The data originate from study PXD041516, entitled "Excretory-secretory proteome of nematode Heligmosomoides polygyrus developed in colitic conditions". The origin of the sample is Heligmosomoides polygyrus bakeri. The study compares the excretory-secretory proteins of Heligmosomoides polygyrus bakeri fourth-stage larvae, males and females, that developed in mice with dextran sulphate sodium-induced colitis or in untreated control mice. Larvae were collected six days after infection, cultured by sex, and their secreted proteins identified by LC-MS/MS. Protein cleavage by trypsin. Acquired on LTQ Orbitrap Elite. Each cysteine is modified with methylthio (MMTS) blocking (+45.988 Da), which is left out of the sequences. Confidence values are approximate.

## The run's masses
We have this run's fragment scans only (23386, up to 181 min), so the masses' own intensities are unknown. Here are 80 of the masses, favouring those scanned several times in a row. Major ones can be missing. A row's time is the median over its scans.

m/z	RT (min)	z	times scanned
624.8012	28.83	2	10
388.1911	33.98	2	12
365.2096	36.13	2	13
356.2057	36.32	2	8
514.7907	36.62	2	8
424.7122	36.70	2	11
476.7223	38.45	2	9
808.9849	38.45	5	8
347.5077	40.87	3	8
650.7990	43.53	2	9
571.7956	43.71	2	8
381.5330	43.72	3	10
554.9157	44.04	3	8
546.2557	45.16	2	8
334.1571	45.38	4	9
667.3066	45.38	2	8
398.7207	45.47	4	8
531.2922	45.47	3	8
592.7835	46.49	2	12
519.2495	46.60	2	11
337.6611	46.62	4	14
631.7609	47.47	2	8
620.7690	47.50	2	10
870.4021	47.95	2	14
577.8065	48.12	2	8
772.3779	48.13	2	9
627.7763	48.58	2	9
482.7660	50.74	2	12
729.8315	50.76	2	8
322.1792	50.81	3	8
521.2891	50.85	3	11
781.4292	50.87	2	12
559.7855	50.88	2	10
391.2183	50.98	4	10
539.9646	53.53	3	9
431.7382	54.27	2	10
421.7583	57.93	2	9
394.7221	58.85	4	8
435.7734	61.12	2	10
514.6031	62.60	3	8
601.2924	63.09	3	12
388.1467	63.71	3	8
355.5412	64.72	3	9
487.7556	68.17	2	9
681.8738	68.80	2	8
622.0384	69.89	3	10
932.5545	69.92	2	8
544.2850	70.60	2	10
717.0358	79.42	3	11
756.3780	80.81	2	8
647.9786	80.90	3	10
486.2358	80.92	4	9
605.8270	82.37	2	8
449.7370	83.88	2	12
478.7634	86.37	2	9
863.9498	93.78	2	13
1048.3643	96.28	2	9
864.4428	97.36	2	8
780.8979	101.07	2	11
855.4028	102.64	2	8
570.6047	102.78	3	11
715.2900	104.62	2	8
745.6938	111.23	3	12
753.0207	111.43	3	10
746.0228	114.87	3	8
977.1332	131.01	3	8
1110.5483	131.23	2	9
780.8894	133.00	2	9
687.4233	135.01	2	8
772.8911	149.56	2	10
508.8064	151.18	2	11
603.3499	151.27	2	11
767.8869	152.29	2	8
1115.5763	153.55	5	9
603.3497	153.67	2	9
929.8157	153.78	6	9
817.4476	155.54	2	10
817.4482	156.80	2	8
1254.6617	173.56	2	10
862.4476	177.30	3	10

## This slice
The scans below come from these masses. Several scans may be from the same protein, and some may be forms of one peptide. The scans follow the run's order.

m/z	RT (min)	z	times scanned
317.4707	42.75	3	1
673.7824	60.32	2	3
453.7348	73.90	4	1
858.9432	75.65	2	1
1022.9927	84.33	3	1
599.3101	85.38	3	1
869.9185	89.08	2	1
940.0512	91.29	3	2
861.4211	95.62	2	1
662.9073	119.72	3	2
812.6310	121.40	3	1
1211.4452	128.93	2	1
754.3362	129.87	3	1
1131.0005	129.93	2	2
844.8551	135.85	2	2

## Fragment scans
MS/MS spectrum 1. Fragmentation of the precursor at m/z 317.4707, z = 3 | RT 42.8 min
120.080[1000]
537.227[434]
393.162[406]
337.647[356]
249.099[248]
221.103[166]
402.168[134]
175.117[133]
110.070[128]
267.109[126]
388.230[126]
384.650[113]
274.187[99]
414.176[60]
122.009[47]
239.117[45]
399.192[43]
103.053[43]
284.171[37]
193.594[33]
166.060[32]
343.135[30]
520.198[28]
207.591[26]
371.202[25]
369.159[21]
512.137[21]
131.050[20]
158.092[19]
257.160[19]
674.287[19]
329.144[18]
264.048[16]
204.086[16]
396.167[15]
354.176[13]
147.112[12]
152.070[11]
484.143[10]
Identified fragments:
ion	m/z
imm F	120.080
y4	537.227
y6-H2O++	393.162
y5++	337.647
internal EH-H2O	249.099
y6++	402.168
y1	175.117
imm H	110.070
internal EH	267.109
y3	388.230
y2	274.187
b3	414.176
y4-NH3	520.198
b3++	207.591
y3-NH3	371.202
y1-NH3	158.092
y2-NH3	257.160
y5	674.287
internal CN	264.048
b3-H2O	396.167
Putative peptide: FEHCNVR - near certain, 99%
From: ZP domain-containing protein (HPBE_LOCUS13415, A0A3P8AGS5)

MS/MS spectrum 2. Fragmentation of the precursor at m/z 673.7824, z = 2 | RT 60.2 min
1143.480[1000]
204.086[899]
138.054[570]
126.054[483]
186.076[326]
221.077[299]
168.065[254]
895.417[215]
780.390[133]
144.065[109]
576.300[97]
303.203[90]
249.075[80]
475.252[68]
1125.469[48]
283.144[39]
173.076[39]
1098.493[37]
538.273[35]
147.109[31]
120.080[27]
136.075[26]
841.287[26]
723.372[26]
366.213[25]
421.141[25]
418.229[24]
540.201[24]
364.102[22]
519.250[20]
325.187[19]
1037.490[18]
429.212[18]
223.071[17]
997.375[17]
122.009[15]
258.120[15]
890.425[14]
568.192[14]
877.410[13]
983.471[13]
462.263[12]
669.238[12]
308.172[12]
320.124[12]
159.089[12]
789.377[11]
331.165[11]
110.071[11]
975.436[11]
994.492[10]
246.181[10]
Identified fragments:
ion	m/z
Y0	1143.480
HexNAc	204.086
HexNAc fragment	138.054
HexNAc-H2O	186.076
a2	221.077
HexNAc-2H2O	168.065
y9	895.417
y8	780.390
HexNAc fragment	144.065
y6	576.300
y3	303.203
b2	249.075
y5	475.252
imm F	120.080
b8	841.287
y7	723.372
y4	418.229
b3	364.102
b10	997.375
a1	122.009
b5	568.192
y9-H2O	877.410
b6	669.238
internal DGF	320.124
y10	994.492
y2	246.181
Putative peptide: CVDGFT[Glycan:O-HexNAc1]GDGVK - very likely, 90%
From: ZP domain-containing protein (HPBE_LOCUS13415, A0A3P8AGS5)

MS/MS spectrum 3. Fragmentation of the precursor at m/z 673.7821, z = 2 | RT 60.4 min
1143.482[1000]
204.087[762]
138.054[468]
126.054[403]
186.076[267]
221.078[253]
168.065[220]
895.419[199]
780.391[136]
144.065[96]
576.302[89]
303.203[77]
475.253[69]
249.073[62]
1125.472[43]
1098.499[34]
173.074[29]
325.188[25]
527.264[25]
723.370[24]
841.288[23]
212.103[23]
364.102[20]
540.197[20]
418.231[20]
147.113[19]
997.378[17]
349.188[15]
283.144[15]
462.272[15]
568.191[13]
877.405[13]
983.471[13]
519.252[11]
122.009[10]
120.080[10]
Identified fragments:
ion	m/z
Y0	1143.482
HexNAc	204.087
HexNAc fragment	138.054
HexNAc-H2O	186.076
a2	221.078
HexNAc-2H2O	168.065
y9	895.419
y8	780.391
HexNAc fragment	144.065
y6	576.302
y3	303.203
y5	475.253
b2	249.073
y7	723.370
b8	841.288
b3	364.102
a5	540.197
y4	418.231
y1	147.113
b10	997.378
b5	568.191
y9-H2O	877.405
a1	122.009
imm F	120.080
Putative peptide: CVDGFT[Glycan:O-HexNAc1]GDGVK - very likely, 90%
From: ZP domain-containing protein (HPBE_LOCUS13415, A0A3P8AGS5)

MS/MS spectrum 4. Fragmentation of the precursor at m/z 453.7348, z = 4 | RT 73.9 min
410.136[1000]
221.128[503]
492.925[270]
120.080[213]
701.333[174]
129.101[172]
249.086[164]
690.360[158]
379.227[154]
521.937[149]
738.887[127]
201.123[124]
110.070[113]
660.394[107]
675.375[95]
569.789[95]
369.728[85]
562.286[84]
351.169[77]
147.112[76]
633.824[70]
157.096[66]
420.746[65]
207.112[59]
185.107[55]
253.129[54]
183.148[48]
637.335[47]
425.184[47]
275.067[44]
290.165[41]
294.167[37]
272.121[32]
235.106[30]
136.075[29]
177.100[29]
Identified fragments:
ion	m/z
a2	221.128
y12+++	492.925
imm F	120.080
y5	701.333
y1-H2O	129.101
y11++	690.360
y13+++	521.937
y12++	738.887
imm H	110.070
y9++	569.789
y5++	351.169
y1	147.112
y10++	633.824
internal FS-CO	207.112
y5-CH4SO	637.335
internal FS	235.106
imm Y	136.075
Putative peptide: TFSPLQHATKPYM[Oxidation]FK - near certain, 99%
From: ZP domain-containing protein (HPBE_LOCUS13415, A0A3P8AGS5)

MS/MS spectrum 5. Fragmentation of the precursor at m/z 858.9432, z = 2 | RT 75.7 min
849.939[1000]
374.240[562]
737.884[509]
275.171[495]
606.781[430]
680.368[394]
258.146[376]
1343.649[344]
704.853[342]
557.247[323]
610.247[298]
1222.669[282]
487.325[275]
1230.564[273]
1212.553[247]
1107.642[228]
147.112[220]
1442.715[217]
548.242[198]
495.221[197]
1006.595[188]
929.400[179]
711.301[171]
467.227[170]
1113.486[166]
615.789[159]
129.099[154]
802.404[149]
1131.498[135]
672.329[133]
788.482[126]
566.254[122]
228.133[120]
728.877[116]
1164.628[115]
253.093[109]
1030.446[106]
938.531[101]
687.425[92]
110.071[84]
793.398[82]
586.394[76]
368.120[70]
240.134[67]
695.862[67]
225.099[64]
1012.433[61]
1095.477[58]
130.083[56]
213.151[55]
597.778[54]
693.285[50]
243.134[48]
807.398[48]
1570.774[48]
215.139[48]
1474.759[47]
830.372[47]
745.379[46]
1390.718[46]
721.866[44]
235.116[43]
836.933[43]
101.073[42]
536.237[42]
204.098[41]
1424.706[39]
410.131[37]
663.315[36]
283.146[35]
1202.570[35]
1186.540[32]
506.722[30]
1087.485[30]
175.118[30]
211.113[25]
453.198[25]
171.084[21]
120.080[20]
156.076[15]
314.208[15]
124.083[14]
Identified fragments:
ion	m/z
prec-H2O++	849.939
y3	374.240
y13++	737.884
y2	275.171
b11-H2O++	606.781
y12++	680.368
y2-NH3	258.146
b12	1343.649
b10-H2O++	557.247
b5	610.247
y11	1222.669
y4	487.325
b11	1230.564
b11-H2O	1212.553
y10	1107.642
y1	147.112
b13	1442.715
b4	495.221
y9	1006.595
b8	929.400
b6	711.301
a4	467.227
b10-H2O	1113.486
b11++	615.789
y14++	802.404
b10	1131.498
b12++	672.329
y7	788.482
b10++	566.254
internal VQ	228.133
y13-H2O++	728.877
internal DH	253.093
b9	1030.446
imm H	110.071
y14-H2O++	793.398
y5	586.394
internal DHD	368.120
internal DH-CO	225.099
b9-H2O	1012.433
b6-H2O	693.285
b2	243.134
b14	1570.774
a2	215.139
y13	1474.759
b13++	721.866
b13-H2O	1424.706
a11	1202.570
b9-H2O++	506.722
imm F	120.080
internal TVI	314.208
Putative peptide: LEDHDTFATTVIVQK - near certain, 99%
From: ZP domain-containing protein (HPBE_LOCUS13415, A0A3P8AGS5)

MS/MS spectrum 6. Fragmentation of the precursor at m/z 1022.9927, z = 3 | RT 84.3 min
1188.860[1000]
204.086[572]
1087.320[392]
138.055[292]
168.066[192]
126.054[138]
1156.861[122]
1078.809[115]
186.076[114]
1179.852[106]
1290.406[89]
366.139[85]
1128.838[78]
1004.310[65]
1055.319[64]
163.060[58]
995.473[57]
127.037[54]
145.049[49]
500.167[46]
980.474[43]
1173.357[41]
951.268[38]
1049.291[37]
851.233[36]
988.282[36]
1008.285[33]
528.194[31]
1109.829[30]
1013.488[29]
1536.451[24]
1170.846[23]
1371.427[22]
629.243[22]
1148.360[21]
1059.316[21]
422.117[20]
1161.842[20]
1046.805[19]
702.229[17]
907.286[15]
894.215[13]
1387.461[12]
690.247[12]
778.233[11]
Identified fragments:
ion	m/z
Y1++	1188.860
HexNAc	204.086
Y0++	1087.320
HexNAc fragment	138.055
HexNAc-2H2O	168.066
HexNAc-H2O	186.076
Y2++	1290.406
HexHexNAc	366.139
y4	500.167
y10	1173.357
y16++	951.268
y7	851.233
y8	988.282
y17++	1008.285
Hex2HexNAc	528.194
y13	1536.451
Y3++	1371.427
y9	1059.316
b4	422.117
y6	702.229
y12	1387.461
Putative peptide: SAN[Glycan:HexNAc2Hex3]CSECDVNAHCSDGM[Oxidation]CK picked at isotope +1 - very likely, 90%
From: ZP domain-containing protein (HPBE_LOCUS13415, A0A3P8AGS5)

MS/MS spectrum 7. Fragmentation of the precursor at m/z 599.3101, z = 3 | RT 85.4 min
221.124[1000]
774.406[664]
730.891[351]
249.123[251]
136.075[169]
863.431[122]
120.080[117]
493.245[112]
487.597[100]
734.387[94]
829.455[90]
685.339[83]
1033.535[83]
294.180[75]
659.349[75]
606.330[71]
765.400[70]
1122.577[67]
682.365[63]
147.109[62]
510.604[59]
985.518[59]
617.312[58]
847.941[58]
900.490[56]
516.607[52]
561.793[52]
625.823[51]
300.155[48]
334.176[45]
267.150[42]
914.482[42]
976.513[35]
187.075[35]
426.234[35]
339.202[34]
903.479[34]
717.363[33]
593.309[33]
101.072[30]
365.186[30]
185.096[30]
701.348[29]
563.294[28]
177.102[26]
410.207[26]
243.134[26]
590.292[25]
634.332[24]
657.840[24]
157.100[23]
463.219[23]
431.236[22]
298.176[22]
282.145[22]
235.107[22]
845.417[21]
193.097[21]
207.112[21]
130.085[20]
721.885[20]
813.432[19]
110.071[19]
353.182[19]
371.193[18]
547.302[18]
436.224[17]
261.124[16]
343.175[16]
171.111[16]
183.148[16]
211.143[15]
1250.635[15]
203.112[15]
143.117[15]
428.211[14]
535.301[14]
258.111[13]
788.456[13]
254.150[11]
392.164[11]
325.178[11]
Compared with scan 4, this peptide measures about 16.00 Da lighter. Shifted by that mass, divided by the ion's charge: scan 4's y5 to 685.339, y5++ to 343.175, y9++ to 561.793, y10++ to 625.823, y11++ to 682.365.
Identified fragments:
ion	m/z
y13++	774.406
y12++	730.891
b2	249.123
imm Y	136.075
imm F	120.080
y12+++	487.597
y5	685.339
y2	294.180
y13-H2O++	765.400
y9	1122.577
y11++	682.365
y8	985.518
y10-NH3++	617.312
y14++	847.941
y13+++	516.607
y9++	561.793
y10++	625.823
y7	914.482
internal SPLQ	426.234
internal PLQ	339.202
prec-H2O+++	593.309
imm Q	101.072
internal SPL	298.176
internal FS	235.107
internal FS-CO	207.112
y1-NH3	130.085
y12-H2O++	721.885
y6	813.432
imm H	110.071
internal PLQHA	547.302
internal PY	261.124
y5++	343.175
internal PL-CO	183.148
internal PL	211.143
y10	1250.635
internal PYM	392.164
Putative peptide: TFSPLQHATKPYMFK - near certain, 99%
From: ZP domain-containing protein (HPBE_LOCUS13415, A0A3P8AGS5)

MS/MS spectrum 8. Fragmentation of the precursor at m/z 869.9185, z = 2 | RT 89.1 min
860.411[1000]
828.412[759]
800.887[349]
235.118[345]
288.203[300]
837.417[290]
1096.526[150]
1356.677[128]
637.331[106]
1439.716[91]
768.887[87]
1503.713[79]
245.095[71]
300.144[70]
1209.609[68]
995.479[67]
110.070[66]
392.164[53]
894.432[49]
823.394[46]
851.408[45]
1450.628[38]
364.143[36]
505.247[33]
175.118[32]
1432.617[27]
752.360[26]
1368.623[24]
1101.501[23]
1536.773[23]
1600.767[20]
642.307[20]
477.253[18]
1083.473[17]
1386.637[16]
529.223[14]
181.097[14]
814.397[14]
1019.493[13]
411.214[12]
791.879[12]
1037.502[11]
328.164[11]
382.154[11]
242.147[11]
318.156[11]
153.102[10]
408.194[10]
Identified fragments:
ion	m/z
prec-H2O++	860.411
y14++	800.887
b2	235.118
y2	288.203
prec-CH4SO++	837.417
y10	1096.526
y12	1356.677
y5	637.331
y13-CH4SO	1439.716
y14-CH4SO++	768.887
y13	1503.713
internal PM[Oxidation]	245.095
y11	1209.609
y9	995.479
imm H	110.070
internal PM[Oxidation]F	392.164
y8	894.432
y7	823.394
b13	1450.628
b3-H2O	364.143
internal PM[Oxidation]FI	505.247
y1	175.118
b13-H2O	1432.617
y6	752.360
b10	1101.501
y14-CH4SO	1536.773
y14	1600.767
b5	642.307
b13-CH4SO	1386.637
b4	529.223
y14-H2O++	791.879
b10-CH4SO	1037.502
b3	382.154
b3-CH4SO	318.156
internal M[Oxidation]FI	408.194
Putative peptide: HPM[Oxidation]FITTAADAYDLR picked at isotope +1 - near certain, 99%
From: ZP domain-containing protein (HPBE_LOCUS13415, A0A3P8AGS5)

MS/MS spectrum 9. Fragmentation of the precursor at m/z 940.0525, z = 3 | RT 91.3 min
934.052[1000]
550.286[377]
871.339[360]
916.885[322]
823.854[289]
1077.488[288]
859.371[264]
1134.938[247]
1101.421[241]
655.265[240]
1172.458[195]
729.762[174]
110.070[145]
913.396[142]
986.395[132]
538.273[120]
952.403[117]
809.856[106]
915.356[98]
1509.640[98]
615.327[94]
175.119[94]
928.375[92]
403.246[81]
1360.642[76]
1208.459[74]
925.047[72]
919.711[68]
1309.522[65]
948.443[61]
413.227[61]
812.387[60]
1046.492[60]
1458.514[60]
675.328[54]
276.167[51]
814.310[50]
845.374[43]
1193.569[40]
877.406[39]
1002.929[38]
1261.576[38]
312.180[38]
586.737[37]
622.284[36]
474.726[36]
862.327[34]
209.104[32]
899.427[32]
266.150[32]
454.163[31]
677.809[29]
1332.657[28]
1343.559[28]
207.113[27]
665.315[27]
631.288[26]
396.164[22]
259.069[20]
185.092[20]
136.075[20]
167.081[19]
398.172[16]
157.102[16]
Identified fragments:
ion	m/z
prec-H2O+++	934.052
y4	550.286
y15++	871.339
b16++	916.885
b14++	823.854
b9	1077.488
b15++	859.371
b20++	1134.938
y9	1101.421
y11++	655.265
y10	1172.458
y12++	729.762
imm H	110.070
y8	986.395
b17++	952.403
y7	915.356
b13	1509.640
b5	615.327
y1	175.119
b3	403.246
b12	1360.642
y21++	1208.459
y11	1309.522
b8	948.443
y3	413.227
y12	1458.514
y2	276.167
y6	814.310
b7	877.406
b18++	1002.929
b11	1261.576
y10++	586.737
b11-H2O++	622.284
b8++	474.726
y15-H2O++	862.327
internal HA	209.104
y5	665.315
b11++	631.288
internal PS	185.092
internal PS-H2O	167.081
Putative peptide: FVRPDCIAEPSVCHADATCDHHTR - near certain, 99%
From: ZP domain-containing protein (HPBE_LOCUS13415, A0A3P8AGS5)

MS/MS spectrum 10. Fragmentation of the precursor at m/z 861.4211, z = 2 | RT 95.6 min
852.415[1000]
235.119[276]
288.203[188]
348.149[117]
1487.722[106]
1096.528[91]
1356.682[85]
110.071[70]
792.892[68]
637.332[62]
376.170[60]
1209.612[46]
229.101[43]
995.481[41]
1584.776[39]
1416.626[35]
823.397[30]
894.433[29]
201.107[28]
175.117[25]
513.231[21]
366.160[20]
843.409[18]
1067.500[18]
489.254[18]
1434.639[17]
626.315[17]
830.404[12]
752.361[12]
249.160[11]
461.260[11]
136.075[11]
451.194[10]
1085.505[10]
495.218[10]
Identified fragments:
ion	m/z
prec-H2O++	852.415
b2	235.119
y2	288.203
b3-H2O	348.149
y13	1487.722
y10	1096.528
y12	1356.682
imm H	110.071
y14++	792.892
y5	637.332
internal PMF	376.170
y11	1209.612
internal PM	229.101
y9	995.481
y14	1584.776
b13-H2O	1416.626
y7	823.397
y8	894.433
internal PM-CO	201.107
y1	175.117
b4	513.231
b3	366.160
b10-H2O	1067.500
internal PMFI	489.254
b13	1434.639
b5	626.315
y6	752.361
imm Y	136.075
b10	1085.505
b4-H2O	495.218
Putative peptide: HPMFITTAADAYDLR - near certain, 99%
From: ZP domain-containing protein (HPBE_LOCUS13415, A0A3P8AGS5)

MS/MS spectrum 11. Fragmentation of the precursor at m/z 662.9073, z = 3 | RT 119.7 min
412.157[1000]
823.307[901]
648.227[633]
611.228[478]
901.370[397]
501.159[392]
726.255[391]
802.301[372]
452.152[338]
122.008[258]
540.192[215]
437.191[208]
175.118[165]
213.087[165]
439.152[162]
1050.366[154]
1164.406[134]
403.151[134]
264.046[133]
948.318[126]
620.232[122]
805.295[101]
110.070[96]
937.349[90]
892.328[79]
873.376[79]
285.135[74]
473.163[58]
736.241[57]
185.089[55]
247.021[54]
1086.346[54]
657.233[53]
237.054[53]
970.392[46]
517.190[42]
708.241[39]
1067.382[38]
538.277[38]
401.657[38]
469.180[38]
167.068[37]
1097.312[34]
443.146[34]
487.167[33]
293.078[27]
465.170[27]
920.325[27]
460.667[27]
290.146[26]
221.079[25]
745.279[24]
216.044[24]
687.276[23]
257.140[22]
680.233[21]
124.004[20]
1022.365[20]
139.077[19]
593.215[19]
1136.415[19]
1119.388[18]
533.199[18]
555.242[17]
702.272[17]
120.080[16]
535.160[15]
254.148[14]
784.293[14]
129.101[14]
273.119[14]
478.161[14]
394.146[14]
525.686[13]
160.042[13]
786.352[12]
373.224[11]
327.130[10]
Identified fragments:
ion	m/z
y7++	412.157
y7	823.307
b5	648.227
y5	611.228
b8	901.370
b4	501.159
y6	726.255
b7	802.301
y4	540.192
y1	175.118
internal PD	213.087
b9	1050.366
b10	1164.406
y7-H2O++	403.151
internal CN	264.046
a5	620.232
y7-H2O	805.295
imm H	110.070
y8	937.349
a8	873.376
internal HF	285.135
a4	473.163
b2-H2O	247.021
y9	1086.346
prec-NH3+++	657.233
internal PGVCN	517.190
y6-H2O	708.241
b7++	401.657
y8++	469.180
y8-NH3	920.325
y8-NH3++	460.667
y2	290.146
b6	745.279
internal HF-CO	257.140
b12-NH3++	680.233
a9	1022.365
y10++	593.215
a10	1136.415
internal CVHF	533.199
imm F	120.080
y9-NH3++	535.160
internal PGV	254.148
b7-H2O	784.293
y2-NH3	273.119
b9++	525.686
internal NPD	327.130
Putative peptide: DCVHFPGVCNPDATCDR - near certain, 99%
From: ZP domain-containing protein (HPBE_LOCUS13415, A0A3P8AGS5)

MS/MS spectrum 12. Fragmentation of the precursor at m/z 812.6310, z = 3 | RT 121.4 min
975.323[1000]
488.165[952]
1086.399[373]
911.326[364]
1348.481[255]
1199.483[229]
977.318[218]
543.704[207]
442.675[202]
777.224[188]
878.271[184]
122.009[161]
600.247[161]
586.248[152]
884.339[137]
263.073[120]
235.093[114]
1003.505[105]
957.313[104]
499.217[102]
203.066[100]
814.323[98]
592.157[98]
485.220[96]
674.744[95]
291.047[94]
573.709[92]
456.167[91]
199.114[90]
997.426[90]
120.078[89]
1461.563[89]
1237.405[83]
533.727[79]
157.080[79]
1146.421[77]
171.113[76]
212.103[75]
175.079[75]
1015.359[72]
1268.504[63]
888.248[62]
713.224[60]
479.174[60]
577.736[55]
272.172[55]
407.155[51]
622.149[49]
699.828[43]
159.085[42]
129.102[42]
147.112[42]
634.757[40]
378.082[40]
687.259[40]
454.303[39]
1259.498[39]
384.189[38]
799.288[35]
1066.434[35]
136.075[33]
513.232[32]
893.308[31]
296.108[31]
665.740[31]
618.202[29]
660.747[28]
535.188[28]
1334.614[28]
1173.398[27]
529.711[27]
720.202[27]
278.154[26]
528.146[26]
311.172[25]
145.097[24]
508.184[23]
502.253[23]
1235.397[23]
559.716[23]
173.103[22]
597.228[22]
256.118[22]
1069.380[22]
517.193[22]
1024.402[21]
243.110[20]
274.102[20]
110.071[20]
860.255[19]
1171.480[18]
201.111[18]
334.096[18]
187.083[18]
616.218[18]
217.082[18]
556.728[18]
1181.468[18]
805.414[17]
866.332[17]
Identified fragments:
ion	m/z
y8	975.323
y8++	488.165
b10	1086.399
y8-CH4SO	911.326
b12	1348.481
b11	1199.483
b10++	543.704
y6	777.224
y7	878.271
b11++	600.247
y8-H2O	957.313
b2	203.066
b12++	674.744
y8-CH4SO++	456.167
b13	1461.563
y10	1237.405
internal PN	212.103
b9	1015.359
y6-CH4SO	713.224
y1-H2O	129.102
y1	147.112
internal PTGQ	384.189
b7	799.288
b5	513.232
y2	296.108
b12-H2O++	665.740
b10-NH3++	535.188
y5	720.202
y4-CH4SO	528.146
internal PNV	311.172
b9++	508.184
internal PNVCH	597.228
b10-NH3	1069.380
imm H	110.071
y7-H2O	860.255
internal SE	217.082
b11-H2O	1181.468
Putative peptide: SDPNVCHSEAICLPTGQCM[Oxidation]CK - near certain, 99%
From: ZP domain-containing protein (HPBE_LOCUS13415, A0A3P8AGS5)

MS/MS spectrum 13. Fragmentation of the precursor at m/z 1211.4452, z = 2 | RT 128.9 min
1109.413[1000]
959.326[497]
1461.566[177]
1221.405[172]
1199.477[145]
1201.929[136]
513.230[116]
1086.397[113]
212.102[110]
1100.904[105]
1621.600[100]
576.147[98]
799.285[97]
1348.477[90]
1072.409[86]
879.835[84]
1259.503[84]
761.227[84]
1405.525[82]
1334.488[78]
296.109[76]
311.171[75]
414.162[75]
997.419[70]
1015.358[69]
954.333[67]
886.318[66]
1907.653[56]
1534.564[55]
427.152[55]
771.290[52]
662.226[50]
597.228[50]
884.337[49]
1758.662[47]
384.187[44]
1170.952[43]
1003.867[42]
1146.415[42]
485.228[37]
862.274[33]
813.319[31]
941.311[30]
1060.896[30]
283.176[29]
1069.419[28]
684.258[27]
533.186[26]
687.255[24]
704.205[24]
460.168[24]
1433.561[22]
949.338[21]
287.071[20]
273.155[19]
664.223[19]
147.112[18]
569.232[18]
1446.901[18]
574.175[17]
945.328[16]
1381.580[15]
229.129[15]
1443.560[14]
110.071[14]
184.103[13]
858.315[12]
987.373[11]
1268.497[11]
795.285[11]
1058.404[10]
Identified fragments:
ion	m/z
y19++	1109.413
y8	959.326
b13	1461.566
y10	1221.405
b11	1199.477
prec-NH3++	1201.929
b5	513.230
b10	1086.397
internal PN	212.102
y19-NH3++	1100.904
y14	1621.600
y4	576.147
b7	799.285
b12	1348.477
y9	1072.409
y15++	879.835
y6	761.227
y12	1405.525
y11	1334.488
y2	296.109
internal PNV	311.171
b4	414.162
b9	1015.358
y16++	954.333
b8	886.318
y16	1907.653
y13	1534.564
y3	427.152
b14-NH3++	771.290
b6	662.226
internal PNVCH	597.228
y15	1758.662
internal PTGQ	384.187
y17++	1003.867
y7	862.274
y8-H2O	941.311
y18++	1060.896
internal PNVCHS	684.258
internal PTGQC	533.186
y5	704.205
internal PNVC	460.168
a13	1433.561
internal PTGQCM	664.223
y1	147.112
y16-H2O++	945.328
b13-H2O	1443.560
imm H	110.071
a10	1058.404
Putative peptide: SDPNVCHSEAICLPTGQCMCK picked at isotope +2 - near certain, 99%
From: ZP domain-containing protein (HPBE_LOCUS13415, A0A3P8AGS5)

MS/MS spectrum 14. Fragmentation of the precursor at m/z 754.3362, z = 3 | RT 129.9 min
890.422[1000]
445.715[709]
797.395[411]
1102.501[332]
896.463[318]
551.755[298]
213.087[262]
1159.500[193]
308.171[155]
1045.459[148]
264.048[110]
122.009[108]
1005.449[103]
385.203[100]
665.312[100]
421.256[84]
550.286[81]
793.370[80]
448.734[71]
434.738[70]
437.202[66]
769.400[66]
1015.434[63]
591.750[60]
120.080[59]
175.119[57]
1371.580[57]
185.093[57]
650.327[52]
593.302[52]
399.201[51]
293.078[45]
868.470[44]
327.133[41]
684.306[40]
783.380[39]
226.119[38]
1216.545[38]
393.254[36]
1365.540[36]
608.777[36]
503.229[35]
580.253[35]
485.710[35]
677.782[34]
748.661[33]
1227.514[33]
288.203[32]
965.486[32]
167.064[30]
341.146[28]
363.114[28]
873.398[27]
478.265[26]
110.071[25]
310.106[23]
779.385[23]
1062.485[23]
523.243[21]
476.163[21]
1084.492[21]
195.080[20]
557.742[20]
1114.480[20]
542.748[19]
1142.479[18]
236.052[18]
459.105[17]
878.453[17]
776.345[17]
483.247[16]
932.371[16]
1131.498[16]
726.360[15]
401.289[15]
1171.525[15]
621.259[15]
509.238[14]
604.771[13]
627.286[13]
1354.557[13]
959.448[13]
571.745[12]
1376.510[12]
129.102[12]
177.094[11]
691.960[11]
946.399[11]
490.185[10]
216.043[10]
Identified fragments:
ion	m/z
y7	890.422
y7++	445.715
b8	797.395
y9	1102.501
b9	896.463
y9++	551.755
internal PD	213.087
b11	1159.500
b3	308.171
b10	1045.459
internal CN	264.048
y8	1005.449
y5	665.312
b4	421.256
y4	550.286
y6	793.370
b9++	448.734
y7-NH3++	437.202
a8	769.400
imm F	120.080
y1	175.119
b13	1371.580
internal PD-CO	185.093
b7	650.327
b6	593.302
b8++	399.201
a9	868.470
internal NPD	327.133
internal PQ	226.119
y10	1216.545
y11	1365.540
y10++	608.777
y8++	503.229
b11++	580.253
b13-NH3++	677.782
prec-NH3+++	748.661
y2	288.203
internal DPQ	341.146
internal VCN	363.114
y7-NH3	873.398
imm H	110.071
b8-H2O	779.385
y9-H2O	1084.492
y9-H2O++	542.748
b11-NH3	1142.479
internal CN-CO	236.052
b9-H2O	878.453
y6-NH3	776.345
y3	401.289
b13-NH3	1354.557
b11-NH3++	571.745
Putative peptide: IGHIGDGFVCNPDPQDCIIR - near certain, 99%
From: ZP domain-containing protein (HPBE_LOCUS13415, A0A3P8AGS5)

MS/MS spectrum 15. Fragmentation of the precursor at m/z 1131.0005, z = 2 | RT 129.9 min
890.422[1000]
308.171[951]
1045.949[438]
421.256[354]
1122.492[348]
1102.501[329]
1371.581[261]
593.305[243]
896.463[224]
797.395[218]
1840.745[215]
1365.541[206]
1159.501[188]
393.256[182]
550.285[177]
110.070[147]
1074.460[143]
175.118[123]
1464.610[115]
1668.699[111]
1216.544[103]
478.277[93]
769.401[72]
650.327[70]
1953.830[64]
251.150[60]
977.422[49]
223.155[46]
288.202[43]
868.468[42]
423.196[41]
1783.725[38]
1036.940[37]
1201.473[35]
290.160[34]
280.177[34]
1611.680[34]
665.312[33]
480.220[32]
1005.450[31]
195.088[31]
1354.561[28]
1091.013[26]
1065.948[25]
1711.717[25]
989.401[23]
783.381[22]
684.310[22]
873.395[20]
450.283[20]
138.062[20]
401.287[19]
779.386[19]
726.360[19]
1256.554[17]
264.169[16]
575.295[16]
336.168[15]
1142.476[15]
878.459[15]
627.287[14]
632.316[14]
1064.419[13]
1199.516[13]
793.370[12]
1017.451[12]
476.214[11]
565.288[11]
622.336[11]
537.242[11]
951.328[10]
The same neutral mass as scan 14, in a different charge state and at about the same time. The peaks in common include that scan's y4, y5, y6, y7, y8, y9, y10 and y11.
Identified fragments:
ion	m/z
y7	890.422
b3	308.171
y18++	1045.949
b4	421.256
prec-NH3++	1122.492
y9	1102.501
b13	1371.581
b6	593.305
b9	896.463
b8	797.395
y16	1840.745
y11	1365.541
b11	1159.501
y4	550.285
imm H	110.070
y19++	1074.460
y1	175.118
y12	1464.610
y14	1668.699
y10	1216.544
b5	478.277
a8	769.401
b7	650.327
y17	1953.830
internal HI	251.150
y17++	977.422
internal HI-CO	223.155
y2	288.202
a9	868.468
internal HIGD	423.196
y15	1783.725
y18-H2O++	1036.940
b3-H2O	290.160
a3	280.177
y13	1611.680
y5	665.312
y8	1005.450
internal GH	195.088
b13-NH3	1354.561
y19-NH3++	1065.948
b16	1711.717
y7-NH3	873.395
a5	450.283
y3	401.287
b8-H2O	779.386
b12	1256.554
b6-H2O	575.295
b11-NH3	1142.476
b9-H2O	878.459
b7-H2O	632.316
y10-NH3	1199.516
y6	793.370
Putative peptide: IGHIGDGFVCNPDPQDCIIR - near certain, 99%
From: ZP domain-containing protein (HPBE_LOCUS13415, A0A3P8AGS5)

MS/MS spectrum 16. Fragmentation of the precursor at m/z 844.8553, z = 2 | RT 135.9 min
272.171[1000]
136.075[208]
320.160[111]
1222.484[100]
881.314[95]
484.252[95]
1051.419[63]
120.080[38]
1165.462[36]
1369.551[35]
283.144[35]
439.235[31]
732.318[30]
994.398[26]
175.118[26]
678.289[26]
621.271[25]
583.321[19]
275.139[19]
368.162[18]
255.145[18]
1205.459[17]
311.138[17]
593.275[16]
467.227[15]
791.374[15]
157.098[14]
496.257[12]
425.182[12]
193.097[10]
Identified fragments:
ion	m/z
y2	272.171
imm Y	136.075
b3	320.160
y11	1222.484
y7	881.314
y4	484.252
y9	1051.419
imm F	120.080
y10	1165.462
y12	1369.551
internal YF-CO	283.144
a4	439.235
y6	732.318
y8	994.398
y1	175.118
b7-NH3	678.289
b6-NH3	621.271
y5	583.321
internal GYF	368.162
y2-NH3	255.145
b11	1205.459
internal YF	311.138
b4	467.227
b8-NH3	791.374
b2	157.098
internal GYFG	425.182
Putative peptide: VGYFGNGLCCVPDPR - near certain, 99%
From: ZP domain-containing protein (HPBE_LOCUS13415, A0A3P8AGS5)

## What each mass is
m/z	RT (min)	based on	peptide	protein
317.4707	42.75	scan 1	FEHCNVR	ZP domain-containing protein (A0A3P8AGS5)
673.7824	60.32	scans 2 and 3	CVDGFT[Glycan:O-HexNAc1]GDGVK	ZP domain-containing protein (A0A3P8AGS5)
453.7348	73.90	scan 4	TFSPLQHATKPYM[Oxidation]FK	ZP domain-containing protein (A0A3P8AGS5)
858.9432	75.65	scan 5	LEDHDTFATTVIVQK	ZP domain-containing protein (A0A3P8AGS5)
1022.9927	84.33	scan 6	SAN[Glycan:HexNAc2Hex3]CSECDVNAHCSDGM[Oxidation]CK picked at isotope +1	ZP domain-containing protein (A0A3P8AGS5)
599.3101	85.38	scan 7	TFSPLQHATKPYMFK	ZP domain-containing protein (A0A3P8AGS5)
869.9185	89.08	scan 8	HPM[Oxidation]FITTAADAYDLR picked at isotope +1	ZP domain-containing protein (A0A3P8AGS5)
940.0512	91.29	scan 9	FVRPDCIAEPSVCHADATCDHHTR	ZP domain-containing protein (A0A3P8AGS5)
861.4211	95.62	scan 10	HPMFITTAADAYDLR	ZP domain-containing protein (A0A3P8AGS5)
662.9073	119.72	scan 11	DCVHFPGVCNPDATCDR	ZP domain-containing protein (A0A3P8AGS5)
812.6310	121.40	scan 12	SDPNVCHSEAICLPTGQCM[Oxidation]CK	ZP domain-containing protein (A0A3P8AGS5)
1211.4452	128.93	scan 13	SDPNVCHSEAICLPTGQCMCK picked at isotope +2	ZP domain-containing protein (A0A3P8AGS5)
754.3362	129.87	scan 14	IGHIGDGFVCNPDPQDCIIR	ZP domain-containing protein (A0A3P8AGS5)
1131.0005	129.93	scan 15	IGHIGDGFVCNPDPQDCIIR	ZP domain-containing protein (A0A3P8AGS5)
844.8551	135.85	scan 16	VGYFGNGLCCVPDPR	ZP domain-containing protein (A0A3P8AGS5)

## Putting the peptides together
- Scans 1, 2, 3, 4, 5, 6, 7, 8, 9, 10, 11, 12, 13, 14, 15 and 16: 11 peptides of ZP domain-containing protein (HPBE_LOCUS13415, A0A3P8AGS5). These scans cover residues 16-39, 45-64, 81-91, 99-117, 120-151, 197-217, 349-363 and 366-402 of its 690 residues.